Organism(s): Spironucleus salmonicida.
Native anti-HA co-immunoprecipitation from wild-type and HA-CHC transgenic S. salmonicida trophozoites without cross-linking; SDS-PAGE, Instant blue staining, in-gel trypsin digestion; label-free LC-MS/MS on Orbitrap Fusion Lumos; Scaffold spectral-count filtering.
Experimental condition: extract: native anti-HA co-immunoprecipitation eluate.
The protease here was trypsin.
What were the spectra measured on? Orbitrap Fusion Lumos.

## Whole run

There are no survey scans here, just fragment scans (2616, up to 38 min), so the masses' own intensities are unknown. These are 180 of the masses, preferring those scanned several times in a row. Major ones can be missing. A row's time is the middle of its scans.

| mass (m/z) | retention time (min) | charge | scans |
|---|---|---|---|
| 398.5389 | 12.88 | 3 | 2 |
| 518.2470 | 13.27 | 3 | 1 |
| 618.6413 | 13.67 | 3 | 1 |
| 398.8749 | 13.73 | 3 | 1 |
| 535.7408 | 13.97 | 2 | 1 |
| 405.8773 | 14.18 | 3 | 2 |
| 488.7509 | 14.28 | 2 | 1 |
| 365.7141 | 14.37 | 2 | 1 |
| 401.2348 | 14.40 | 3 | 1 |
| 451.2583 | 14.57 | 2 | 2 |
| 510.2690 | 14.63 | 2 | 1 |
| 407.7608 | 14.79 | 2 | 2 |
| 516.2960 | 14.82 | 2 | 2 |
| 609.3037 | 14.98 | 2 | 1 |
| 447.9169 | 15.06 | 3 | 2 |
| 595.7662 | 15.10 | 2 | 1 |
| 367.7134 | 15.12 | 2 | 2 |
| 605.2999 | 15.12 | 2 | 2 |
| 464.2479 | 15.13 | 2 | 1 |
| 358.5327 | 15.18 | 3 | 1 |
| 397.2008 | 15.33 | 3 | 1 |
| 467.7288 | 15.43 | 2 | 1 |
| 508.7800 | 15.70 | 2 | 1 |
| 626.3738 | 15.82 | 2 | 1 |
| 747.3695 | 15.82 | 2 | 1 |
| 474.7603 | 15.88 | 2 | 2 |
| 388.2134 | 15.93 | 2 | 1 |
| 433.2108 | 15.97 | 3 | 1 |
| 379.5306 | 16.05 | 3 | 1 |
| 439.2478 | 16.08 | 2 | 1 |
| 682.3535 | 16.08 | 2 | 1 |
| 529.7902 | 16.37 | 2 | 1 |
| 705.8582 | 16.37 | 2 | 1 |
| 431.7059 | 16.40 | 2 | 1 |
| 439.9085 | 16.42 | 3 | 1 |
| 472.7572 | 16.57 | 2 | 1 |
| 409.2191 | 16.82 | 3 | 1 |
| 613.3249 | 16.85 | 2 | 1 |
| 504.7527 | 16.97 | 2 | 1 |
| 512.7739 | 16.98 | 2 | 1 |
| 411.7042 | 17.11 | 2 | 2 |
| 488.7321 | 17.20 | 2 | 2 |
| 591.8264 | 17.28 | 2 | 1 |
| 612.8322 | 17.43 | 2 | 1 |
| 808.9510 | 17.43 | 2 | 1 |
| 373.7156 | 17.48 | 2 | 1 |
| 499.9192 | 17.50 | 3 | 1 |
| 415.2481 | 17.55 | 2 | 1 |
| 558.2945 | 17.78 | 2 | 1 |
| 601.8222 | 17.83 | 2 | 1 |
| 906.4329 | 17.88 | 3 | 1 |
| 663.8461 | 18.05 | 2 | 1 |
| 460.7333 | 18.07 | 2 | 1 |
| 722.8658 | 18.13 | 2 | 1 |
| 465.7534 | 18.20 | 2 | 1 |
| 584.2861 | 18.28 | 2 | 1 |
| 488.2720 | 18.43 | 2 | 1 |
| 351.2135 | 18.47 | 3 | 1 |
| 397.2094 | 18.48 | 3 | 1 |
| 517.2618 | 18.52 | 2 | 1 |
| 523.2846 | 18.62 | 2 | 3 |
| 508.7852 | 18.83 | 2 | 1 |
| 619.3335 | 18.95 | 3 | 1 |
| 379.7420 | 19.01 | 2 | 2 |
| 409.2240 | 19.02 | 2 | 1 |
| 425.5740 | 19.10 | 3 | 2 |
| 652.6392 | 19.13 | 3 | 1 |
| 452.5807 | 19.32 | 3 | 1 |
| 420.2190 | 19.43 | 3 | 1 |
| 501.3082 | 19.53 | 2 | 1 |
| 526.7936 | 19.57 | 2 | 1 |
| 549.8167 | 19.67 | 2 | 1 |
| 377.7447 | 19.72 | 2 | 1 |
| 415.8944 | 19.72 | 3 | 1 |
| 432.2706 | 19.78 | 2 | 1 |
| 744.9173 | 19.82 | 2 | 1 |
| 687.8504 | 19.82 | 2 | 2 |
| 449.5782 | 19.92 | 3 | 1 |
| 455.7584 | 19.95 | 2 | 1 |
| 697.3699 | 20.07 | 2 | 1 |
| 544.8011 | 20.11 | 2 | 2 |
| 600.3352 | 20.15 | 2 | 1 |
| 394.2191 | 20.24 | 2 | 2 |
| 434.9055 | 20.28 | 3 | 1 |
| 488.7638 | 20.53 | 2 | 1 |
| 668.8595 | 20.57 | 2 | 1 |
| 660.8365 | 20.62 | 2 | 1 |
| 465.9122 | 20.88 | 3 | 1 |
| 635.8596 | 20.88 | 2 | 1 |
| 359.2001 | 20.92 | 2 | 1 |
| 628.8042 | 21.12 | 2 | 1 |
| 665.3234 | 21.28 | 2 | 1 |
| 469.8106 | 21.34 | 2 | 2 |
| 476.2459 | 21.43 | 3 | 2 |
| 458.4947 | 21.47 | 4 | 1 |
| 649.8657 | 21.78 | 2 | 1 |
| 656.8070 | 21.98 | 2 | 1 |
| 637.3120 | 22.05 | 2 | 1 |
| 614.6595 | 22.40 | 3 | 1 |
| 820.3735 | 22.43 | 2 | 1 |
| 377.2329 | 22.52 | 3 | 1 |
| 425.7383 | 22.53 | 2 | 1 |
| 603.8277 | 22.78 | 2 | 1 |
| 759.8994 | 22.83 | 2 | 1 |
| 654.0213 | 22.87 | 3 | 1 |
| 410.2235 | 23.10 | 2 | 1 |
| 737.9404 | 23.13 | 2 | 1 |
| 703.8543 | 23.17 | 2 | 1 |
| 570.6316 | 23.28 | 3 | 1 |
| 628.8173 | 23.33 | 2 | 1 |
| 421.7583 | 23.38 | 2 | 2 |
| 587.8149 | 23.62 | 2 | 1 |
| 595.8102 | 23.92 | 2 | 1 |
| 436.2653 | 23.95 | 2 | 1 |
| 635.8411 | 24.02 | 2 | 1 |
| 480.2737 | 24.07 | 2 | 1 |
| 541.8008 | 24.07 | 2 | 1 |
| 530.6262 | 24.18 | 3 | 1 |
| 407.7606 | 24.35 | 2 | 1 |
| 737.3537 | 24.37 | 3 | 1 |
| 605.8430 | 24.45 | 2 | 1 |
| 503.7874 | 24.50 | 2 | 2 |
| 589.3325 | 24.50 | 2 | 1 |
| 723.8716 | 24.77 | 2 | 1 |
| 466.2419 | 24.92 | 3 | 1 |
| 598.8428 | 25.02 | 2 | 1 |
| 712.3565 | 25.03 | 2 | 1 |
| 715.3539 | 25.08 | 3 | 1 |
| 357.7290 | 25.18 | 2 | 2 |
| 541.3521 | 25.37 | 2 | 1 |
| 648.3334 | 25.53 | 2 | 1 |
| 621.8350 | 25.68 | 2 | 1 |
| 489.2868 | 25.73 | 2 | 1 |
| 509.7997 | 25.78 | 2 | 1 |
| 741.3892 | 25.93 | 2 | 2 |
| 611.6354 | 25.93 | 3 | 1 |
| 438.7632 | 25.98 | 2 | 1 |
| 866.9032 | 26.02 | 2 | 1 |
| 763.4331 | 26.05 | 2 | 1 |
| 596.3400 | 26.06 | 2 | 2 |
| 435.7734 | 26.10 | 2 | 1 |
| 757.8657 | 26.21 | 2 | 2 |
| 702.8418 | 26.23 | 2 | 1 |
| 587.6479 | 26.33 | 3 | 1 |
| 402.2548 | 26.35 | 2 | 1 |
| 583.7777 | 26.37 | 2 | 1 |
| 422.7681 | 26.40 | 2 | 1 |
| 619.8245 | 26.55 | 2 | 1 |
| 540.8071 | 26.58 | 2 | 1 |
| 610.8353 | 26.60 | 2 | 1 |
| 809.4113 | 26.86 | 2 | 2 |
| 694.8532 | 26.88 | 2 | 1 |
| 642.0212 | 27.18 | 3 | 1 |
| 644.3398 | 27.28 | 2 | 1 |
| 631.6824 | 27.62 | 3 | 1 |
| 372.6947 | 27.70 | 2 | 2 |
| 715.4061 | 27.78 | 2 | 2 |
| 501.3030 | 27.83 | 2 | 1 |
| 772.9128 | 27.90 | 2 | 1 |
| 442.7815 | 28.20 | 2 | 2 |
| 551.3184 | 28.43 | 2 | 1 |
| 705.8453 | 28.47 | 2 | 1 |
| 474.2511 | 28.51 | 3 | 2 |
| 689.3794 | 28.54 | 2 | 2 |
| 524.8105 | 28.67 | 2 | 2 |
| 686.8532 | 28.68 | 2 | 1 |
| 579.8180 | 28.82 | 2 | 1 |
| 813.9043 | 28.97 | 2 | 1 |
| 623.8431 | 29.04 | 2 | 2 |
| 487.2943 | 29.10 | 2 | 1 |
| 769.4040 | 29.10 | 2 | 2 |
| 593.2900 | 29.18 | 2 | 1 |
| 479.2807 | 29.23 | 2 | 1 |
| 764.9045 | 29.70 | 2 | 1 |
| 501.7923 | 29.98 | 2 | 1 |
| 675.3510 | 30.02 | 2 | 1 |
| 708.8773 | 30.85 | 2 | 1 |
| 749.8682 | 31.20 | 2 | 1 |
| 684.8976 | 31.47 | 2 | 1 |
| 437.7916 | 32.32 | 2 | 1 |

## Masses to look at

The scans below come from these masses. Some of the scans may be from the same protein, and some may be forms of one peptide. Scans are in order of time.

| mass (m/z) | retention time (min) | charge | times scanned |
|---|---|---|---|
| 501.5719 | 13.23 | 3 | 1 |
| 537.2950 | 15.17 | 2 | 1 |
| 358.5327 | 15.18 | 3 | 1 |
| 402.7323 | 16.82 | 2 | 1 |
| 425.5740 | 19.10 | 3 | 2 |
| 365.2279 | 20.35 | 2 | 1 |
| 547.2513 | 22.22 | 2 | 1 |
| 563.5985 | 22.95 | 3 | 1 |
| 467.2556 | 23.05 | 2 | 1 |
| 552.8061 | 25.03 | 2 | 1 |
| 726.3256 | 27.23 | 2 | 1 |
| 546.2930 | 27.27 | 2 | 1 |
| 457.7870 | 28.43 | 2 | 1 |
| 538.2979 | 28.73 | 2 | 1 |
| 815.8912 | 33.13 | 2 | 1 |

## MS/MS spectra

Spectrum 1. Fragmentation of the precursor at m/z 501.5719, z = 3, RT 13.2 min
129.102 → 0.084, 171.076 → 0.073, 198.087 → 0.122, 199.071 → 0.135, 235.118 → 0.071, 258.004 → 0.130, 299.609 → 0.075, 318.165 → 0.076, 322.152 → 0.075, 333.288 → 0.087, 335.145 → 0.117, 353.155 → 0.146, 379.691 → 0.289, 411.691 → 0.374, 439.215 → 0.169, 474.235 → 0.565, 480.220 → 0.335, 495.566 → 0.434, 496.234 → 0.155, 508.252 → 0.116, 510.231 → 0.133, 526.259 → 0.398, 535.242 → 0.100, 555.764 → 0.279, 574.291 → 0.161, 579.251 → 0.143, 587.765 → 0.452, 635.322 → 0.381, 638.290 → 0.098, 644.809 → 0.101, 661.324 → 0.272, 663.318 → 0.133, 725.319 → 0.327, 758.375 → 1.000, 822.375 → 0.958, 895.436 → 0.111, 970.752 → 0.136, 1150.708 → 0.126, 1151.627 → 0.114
Interpreted peaks: 758.375 = y7-CH4SO; 822.375 = y7; 587.765 = y10 2+; 495.566 = prec-H2O 3+; 526.259 = b5-H2O; 411.691 = y7 2+; 480.220 = y8 2+; 725.319 = y6; 379.691 = y7-CH4SO 2+; 555.764 = y10-CH4SO 2+; 661.324 = y6-CH4SO; 574.291 = y5-CH4SO; 353.155 = int. SQH; 579.251 = y10-NH3 2+; 199.071 = b2-NH3; 663.318 = b6-H2O; 510.231 = y4; 198.087 = b2-H2O; 335.145 = int. SQH-H2O; 895.436 = y8-CH4SO; 535.242 = y9-H2O 2+; 638.290 = y5; 322.152 = y2; 235.118 = int. HP
Top candidate: QSLSQHPSQSTM[Oxidation]R
Confidence: secure

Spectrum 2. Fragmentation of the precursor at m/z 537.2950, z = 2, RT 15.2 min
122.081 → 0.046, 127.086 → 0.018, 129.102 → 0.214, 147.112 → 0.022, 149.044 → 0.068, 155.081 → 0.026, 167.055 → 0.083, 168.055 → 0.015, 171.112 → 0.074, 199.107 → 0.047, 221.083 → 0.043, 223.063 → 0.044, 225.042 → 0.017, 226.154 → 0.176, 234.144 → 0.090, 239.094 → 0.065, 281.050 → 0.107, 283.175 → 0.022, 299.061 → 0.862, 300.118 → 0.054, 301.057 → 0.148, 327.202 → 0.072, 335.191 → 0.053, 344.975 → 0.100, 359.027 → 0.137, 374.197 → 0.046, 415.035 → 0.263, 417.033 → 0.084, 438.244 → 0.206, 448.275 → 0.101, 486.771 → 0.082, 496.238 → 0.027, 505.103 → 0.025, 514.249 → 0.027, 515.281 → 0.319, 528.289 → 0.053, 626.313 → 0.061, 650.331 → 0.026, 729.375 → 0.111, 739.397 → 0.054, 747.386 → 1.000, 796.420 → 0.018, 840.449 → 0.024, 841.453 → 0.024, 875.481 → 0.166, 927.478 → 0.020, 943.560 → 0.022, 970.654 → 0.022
Interpreted peaks: 747.386 = y7; 129.102 = y1-H2O; 438.244 = y8 2+; 226.154 = int. PK; 875.481 = y8; 729.375 = y7-H2O; 448.275 = y4; 234.144 = y2; 486.771 = y9 2+; 171.112 = a2; 327.202 = b3; 626.313 = b6; 300.118 = int. PSD; 739.397 = b7; 528.289 = prec-H2O 2+; 335.191 = y3; 199.107 = b2; 374.197 = y7 2+; 514.249 = int. PSDLT; 650.331 = y6; 841.453 = b8 M+1; 840.449 = b8; 147.112 = y1; 927.478 = b9
Top candidate: TPKPSDLTSK
Confidence: secure

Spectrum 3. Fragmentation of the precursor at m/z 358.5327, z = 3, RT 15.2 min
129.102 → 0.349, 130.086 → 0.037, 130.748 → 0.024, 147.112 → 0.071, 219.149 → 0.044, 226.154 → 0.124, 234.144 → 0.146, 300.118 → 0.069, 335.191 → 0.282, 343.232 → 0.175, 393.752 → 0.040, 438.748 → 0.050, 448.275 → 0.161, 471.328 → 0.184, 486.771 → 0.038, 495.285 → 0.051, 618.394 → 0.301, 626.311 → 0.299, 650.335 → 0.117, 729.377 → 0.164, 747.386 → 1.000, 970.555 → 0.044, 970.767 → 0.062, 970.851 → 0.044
The same neutral mass as scan 2, in a different charge state and at about the same time. Shared peaks include scan 2's b6, y1, y2, y3, y4, y6, y7 and y9 2+.
Interpreted peaks: 747.386 = y7; 129.102 = y1-H2O; 626.311 = b6; 335.191 = y3; 729.377 = y7-H2O; 448.275 = y4; 234.144 = y2; 226.154 = int. PK; 650.335 = y6; 147.112 = y1; 300.118 = int. PSD; 486.771 = y9 2+; 130.086 = y1-NH3
Top candidate: TPKPSDLTSK
Confidence: secure

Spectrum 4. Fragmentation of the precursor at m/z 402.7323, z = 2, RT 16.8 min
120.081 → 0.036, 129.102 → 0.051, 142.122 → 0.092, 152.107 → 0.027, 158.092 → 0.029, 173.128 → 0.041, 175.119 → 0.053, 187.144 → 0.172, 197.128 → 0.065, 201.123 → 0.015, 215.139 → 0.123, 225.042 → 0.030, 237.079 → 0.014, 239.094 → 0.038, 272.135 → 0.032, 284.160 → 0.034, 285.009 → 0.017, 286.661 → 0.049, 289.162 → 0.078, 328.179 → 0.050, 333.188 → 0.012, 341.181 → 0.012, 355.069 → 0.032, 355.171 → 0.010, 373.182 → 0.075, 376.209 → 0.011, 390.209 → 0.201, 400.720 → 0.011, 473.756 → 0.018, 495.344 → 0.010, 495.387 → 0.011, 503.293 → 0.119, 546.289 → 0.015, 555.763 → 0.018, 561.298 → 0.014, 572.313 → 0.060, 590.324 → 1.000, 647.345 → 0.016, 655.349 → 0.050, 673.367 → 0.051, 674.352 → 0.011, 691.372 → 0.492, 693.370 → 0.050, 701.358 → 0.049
Interpreted peaks: 590.324 = y6; 691.372 = y7; 390.209 = y4; 187.144 = a2; 215.139 = b2; 503.293 = y5; 289.162 = y3; 373.182 = y4-NH3; 197.128 = b2-H2O; 572.313 = y6-H2O; 175.119 = y1; 673.367 = y7-H2O; 286.661 = y6-H2O 2+; 173.128 = int. SL-CO; 284.160 = b3-H2O; 272.135 = y3-NH3; 158.092 = y1-NH3; 201.123 = int. SL; 674.352 = y7-NH3
Top candidate: ITSLTGGR
Confidence: secure

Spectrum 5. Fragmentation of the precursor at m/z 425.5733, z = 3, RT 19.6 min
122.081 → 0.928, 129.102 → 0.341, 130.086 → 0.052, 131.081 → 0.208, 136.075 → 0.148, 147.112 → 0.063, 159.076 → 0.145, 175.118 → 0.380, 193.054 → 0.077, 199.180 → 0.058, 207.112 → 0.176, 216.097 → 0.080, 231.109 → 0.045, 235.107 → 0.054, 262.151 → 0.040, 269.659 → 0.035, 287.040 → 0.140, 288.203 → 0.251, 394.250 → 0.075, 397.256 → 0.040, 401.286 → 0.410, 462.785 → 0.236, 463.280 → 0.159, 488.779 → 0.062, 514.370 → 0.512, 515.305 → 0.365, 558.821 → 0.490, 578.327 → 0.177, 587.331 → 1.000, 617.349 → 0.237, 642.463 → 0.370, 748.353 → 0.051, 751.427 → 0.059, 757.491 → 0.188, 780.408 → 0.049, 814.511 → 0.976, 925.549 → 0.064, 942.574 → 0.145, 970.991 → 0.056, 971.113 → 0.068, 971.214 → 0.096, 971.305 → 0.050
Interpreted peaks: 587.331 = y11 2+; 814.511 = y7; 514.370 = y4; 558.821 = y10 2+; 401.286 = y3; 175.118 = y1; 642.463 = y5; 515.305 = y9 2+; 288.203 = y2; 462.785 = y8-H2O 2+; 131.081 = a2; 757.491 = y6; 578.327 = y11-H2O 2+; 463.280 = y8-NH3 2+; 159.076 = b2; 942.574 = y8; 216.097 = int. SQ; 925.549 = y8-NH3
Top candidate: TGSSQGDKLLIR
Confidence: secure

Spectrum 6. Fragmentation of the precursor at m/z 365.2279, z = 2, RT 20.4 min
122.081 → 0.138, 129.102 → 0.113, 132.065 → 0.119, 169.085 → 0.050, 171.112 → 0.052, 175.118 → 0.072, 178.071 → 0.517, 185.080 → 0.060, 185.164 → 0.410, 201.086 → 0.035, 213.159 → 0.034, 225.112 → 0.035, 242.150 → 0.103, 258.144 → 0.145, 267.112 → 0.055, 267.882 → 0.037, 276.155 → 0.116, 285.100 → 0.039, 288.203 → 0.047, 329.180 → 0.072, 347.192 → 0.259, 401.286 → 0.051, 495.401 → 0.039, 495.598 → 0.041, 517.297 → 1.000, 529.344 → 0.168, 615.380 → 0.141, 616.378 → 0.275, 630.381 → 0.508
Interpreted peaks: 517.297 = y5; 630.381 = y6; 185.164 = a2; 347.192 = y3; 258.144 = y2-H2O; 276.155 = y2; 129.102 = y1-H2O; 242.150 = int. GIA; 329.180 = y3-H2O; 171.112 = int. LG; 201.086 = int. AE; 213.159 = b2
Top candidate: VLGIAEK
Confidence: favoured

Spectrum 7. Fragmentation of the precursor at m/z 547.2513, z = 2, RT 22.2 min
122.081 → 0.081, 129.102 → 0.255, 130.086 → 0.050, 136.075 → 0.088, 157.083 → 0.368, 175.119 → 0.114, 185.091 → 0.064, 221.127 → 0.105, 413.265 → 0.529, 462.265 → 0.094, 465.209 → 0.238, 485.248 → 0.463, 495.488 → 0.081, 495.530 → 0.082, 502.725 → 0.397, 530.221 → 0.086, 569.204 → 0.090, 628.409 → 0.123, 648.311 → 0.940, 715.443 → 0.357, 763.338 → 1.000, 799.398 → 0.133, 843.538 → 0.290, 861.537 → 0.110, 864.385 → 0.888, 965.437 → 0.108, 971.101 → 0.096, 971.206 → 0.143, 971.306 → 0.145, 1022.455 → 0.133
Interpreted peaks: 763.338 = y5; 648.311 = y4; 864.385 = y6; 485.248 = y3; 502.725 = y8-H2O 2+; 1022.455 = y8; 175.119 = y1; 965.437 = y7; 136.075 = immonium Y
Top candidate: AGTTDYFYR
Confidence: secure

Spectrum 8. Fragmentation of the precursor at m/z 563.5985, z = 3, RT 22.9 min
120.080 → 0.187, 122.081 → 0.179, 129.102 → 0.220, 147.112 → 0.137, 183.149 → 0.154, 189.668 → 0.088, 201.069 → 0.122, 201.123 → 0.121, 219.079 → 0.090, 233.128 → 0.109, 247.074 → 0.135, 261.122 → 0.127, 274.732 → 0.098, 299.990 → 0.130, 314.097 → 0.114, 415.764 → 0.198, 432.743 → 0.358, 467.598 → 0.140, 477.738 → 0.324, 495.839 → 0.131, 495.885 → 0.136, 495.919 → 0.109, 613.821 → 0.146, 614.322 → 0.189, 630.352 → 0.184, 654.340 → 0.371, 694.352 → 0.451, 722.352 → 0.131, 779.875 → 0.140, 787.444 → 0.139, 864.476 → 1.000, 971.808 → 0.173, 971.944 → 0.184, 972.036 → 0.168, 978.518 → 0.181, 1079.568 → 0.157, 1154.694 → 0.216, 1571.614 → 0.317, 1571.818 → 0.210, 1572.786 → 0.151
Interpreted peaks: 864.476 = y7; 654.340 = y5; 432.743 = y7 2+; 129.102 = y1-H2O; 614.322 = y10 2+ M+1; 120.080 = immonium F; 978.518 = y8; 1079.568 = y9; 613.821 = y10 2+; 147.112 = y1; 247.074 = b2; 219.079 = a2
Top candidate: MDSEFTNPIYKSEK
Confidence: secure

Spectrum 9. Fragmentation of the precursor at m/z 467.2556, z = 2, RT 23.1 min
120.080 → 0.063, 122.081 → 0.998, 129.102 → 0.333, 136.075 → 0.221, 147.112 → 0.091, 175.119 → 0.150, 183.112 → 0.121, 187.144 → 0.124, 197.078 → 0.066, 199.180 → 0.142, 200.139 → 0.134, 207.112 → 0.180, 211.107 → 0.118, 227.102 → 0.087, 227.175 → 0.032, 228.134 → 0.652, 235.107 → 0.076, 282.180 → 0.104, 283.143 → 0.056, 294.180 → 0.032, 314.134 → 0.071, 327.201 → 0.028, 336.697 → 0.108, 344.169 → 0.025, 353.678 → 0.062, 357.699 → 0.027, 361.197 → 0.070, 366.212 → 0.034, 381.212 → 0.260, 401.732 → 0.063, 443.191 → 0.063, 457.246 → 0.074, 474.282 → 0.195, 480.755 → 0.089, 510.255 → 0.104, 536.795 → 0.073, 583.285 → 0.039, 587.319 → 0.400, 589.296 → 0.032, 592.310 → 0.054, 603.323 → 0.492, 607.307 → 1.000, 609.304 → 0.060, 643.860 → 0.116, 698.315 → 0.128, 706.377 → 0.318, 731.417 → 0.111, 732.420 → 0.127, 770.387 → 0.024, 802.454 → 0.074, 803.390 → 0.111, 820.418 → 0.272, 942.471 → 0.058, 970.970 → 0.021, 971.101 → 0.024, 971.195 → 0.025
Interpreted peaks: 607.307 = y5; 228.134 = b2; 129.102 = y1-H2O; 706.377 = y6; 820.418 = y7; 381.212 = y3; 200.139 = a2; 211.107 = b2-NH3; 803.390 = y7-NH3; 510.255 = y4; 147.112 = y1; 314.134 = int. PES; 120.080 = immonium F; 294.180 = y2; 589.296 = y5-H2O; 327.201 = b3
Top candidate: INVPESFK
Confidence: secure

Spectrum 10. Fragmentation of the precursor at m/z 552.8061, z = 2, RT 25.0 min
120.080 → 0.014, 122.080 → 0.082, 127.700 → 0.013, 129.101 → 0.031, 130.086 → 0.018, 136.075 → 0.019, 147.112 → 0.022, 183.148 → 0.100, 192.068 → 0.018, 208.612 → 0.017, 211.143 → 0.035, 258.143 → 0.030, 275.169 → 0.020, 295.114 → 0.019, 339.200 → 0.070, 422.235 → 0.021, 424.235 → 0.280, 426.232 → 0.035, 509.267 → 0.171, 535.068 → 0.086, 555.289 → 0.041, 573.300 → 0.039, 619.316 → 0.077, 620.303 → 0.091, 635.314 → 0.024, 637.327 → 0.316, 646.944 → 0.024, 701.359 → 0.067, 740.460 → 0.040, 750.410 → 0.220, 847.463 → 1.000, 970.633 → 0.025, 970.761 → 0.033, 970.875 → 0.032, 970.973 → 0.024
Interpreted peaks: 847.463 = y7; 637.327 = y5; 424.235 = y7 2+; 750.410 = y6; 509.267 = y4; 183.148 = int. LP-CO; 620.303 = y5-NH3; 619.316 = y5-H2O; 339.200 = int. PIQ; 701.359 = int. PIQSFQ; 573.300 = int. PIQSF; 211.143 = int. LP; 426.232 = int. PIQS; 129.101 = y1-H2O; 258.143 = b3; 147.112 = y1; 422.235 = y3; 275.169 = y2; 130.086 = y1-NH3; 120.080 = immonium F
Top candidate: SGLPIQSFQK
Confidence: secure

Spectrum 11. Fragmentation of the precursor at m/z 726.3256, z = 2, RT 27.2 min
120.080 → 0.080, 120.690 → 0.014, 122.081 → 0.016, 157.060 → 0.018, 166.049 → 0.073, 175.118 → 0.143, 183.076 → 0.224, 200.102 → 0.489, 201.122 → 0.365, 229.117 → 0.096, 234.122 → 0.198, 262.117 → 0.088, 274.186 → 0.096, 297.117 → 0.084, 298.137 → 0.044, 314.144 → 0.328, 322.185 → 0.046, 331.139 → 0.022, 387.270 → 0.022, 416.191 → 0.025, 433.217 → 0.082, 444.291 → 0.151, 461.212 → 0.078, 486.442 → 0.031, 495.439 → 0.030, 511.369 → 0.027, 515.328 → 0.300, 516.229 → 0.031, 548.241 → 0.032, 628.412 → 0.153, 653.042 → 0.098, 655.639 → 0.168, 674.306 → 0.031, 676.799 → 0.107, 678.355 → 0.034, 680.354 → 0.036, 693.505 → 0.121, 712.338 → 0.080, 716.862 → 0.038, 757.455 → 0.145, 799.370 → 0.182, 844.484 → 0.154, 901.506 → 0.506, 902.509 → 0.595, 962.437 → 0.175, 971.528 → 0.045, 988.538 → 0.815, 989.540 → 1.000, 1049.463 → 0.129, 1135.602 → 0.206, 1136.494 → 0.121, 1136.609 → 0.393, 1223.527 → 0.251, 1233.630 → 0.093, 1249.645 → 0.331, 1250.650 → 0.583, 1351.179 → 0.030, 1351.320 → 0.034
Interpreted peaks: 201.122 = a2; 1223.527 = y10; 799.370 = y6; 962.437 = y7; 175.118 = y1; 1049.463 = y8; 1136.494 = y9; 229.117 = b2; 433.217 = y3-H2O; 712.338 = y5; 120.080 = immonium F; 322.185 = y2; 298.137 = b3-H2O; 548.241 = y4-NH3; 516.229 = y8-H2O 2+
Top candidate: DISSSYSFNEFR
Confidence: secure

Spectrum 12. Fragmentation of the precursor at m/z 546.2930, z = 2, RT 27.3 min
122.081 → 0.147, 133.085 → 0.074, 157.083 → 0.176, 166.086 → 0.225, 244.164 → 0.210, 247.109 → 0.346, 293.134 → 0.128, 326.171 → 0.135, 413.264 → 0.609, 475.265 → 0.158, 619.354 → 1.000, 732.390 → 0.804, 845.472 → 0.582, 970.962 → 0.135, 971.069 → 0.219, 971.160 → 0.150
Interpreted peaks: 732.390 = y6; 845.472 = y7; 247.109 = b2; 244.164 = y2; 326.171 = int. LPD
Top candidate: VM[Oxidation]LPDIYPK
Confidence: probable

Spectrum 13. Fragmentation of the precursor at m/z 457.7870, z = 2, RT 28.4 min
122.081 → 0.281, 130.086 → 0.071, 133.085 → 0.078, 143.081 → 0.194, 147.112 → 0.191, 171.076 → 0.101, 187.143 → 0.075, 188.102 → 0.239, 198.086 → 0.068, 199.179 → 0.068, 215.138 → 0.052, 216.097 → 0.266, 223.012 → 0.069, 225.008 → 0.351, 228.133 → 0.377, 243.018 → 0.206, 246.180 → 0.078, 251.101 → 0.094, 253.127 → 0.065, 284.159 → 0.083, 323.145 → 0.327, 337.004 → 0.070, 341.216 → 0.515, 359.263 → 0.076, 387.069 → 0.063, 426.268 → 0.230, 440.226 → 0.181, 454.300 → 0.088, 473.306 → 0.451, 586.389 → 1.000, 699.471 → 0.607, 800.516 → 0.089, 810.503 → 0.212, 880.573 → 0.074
Interpreted peaks: 586.389 = y5; 699.471 = y6; 341.216 = int. LLN; 473.306 = y4; 228.133 = int. LN; 216.097 = b2; 188.102 = a2; 147.112 = y1; 800.516 = y7; 454.300 = int. LLNL; 246.180 = y2; 359.263 = y3; 187.143 = int. TL-CO; 130.086 = y1-NH3; 198.086 = b2-H2O; 215.138 = int. TL
Top candidate: NTLLNLVK
Confidence: secure

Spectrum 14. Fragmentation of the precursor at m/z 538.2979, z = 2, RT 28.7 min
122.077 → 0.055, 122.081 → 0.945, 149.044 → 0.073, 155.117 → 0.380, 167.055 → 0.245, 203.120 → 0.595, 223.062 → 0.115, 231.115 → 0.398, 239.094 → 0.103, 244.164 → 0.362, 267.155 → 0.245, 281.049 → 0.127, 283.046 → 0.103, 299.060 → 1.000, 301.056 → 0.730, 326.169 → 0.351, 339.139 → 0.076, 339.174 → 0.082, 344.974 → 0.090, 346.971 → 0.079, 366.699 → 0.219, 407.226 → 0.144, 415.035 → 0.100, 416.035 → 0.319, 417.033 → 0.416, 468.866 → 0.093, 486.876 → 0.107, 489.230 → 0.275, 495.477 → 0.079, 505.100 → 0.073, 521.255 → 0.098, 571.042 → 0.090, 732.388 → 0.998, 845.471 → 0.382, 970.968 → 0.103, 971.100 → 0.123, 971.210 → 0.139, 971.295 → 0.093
Against scan 12, the neutral mass is about 15.99 Da lighter. The peaks in common include that scan's y2, y6 and y7. Moved by the same mass: that scan's b2 to 231.115.
Interpreted peaks: 732.388 = y6; 203.120 = a2; 231.115 = b2; 845.471 = y7; 244.164 = y2; 326.169 = int. LPD; 489.230 = int. PDIY; 366.699 = y6 2+; 407.226 = y3
Top candidate: VMLPDIYPK
Confidence: probable

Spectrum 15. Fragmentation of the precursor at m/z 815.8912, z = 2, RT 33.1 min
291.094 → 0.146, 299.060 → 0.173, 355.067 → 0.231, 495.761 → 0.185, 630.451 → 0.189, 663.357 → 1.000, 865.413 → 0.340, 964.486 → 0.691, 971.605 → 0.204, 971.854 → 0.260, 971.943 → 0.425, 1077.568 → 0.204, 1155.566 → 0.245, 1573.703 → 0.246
Interpreted peaks: 663.357 = y5; 964.486 = y8; 865.413 = y7; 1077.568 = y9
Top candidate: STSDYLVSDFPFPR
Confidence: probable

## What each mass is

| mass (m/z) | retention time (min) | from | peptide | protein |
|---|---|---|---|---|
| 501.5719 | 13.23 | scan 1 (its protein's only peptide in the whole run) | QSLSQHPSQSTM[Oxidation]R | Uncharacterized protein (V6LVD2) (rests on one peptide) |
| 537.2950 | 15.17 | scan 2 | TPKPSDLTSK | Long chain fatty acid CoA ligase (V6LIK7) |
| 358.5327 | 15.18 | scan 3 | TPKPSDLTSK | Long chain fatty acid CoA ligase (V6LIK7) |
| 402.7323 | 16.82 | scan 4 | ITSLTGGR | Long chain fatty acid CoA ligase (V6LIK7) |
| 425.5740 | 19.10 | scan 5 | TGSSQGDKLLIR | Uncharacterized protein (V6LKU3) |
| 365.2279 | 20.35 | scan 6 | VLGIAEK (uncertain) | Uncharacterized protein (V6LT25), if the peptide is right |
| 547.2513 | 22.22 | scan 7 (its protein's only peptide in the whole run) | AGTTDYFYR | Uncharacterized protein (V6LLE5) (rests on one peptide) |
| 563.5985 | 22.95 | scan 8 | MDSEFTNPIYKSEK | Long chain fatty acid CoA ligase (V6LIK7) |
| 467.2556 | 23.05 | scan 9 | INVPESFK | Long chain fatty acid CoA ligase (V6LIK7) |
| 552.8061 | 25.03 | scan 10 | SGLPIQSFQK | Uncharacterized protein (V6LM70) |
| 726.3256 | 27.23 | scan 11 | DISSSYSFNEFR | Uncharacterized protein (V6LKU3) |
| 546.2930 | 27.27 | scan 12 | VM[Oxidation]LPDIYPK | Long chain fatty acid CoA ligase (V6LIK7) |
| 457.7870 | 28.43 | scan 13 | NTLLNLVK | Uncharacterized protein (V6LM70) |
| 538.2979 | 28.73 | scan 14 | VMLPDIYPK | Long chain fatty acid CoA ligase (V6LIK7) |
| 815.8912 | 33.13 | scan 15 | STSDYLVSDFPFPR | Long chain fatty acid CoA ligase (V6LIK7) |

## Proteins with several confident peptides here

- Scans 2, 3, 4, 8, 9, 12, 14 and 15: 6 peptides of Long chain fatty acid CoA ligase (SS50377_15731, V6LIK7). These scans cover residues 182-195, 214-230, 457-466, 483-490 and 557-570 of its 767 residues.
- Scans 5 and 11: 2 peptides of Uncharacterized protein (SS50377_14826, V6LKU3). These scans cover residues 39-50 and 304-315 of its 863 residues.
- Scans 10 and 13: 2 peptides of Uncharacterized protein (SS50377_14890, V6LM70). These scans cover residues 39-48 and 263-270 of its 909 residues.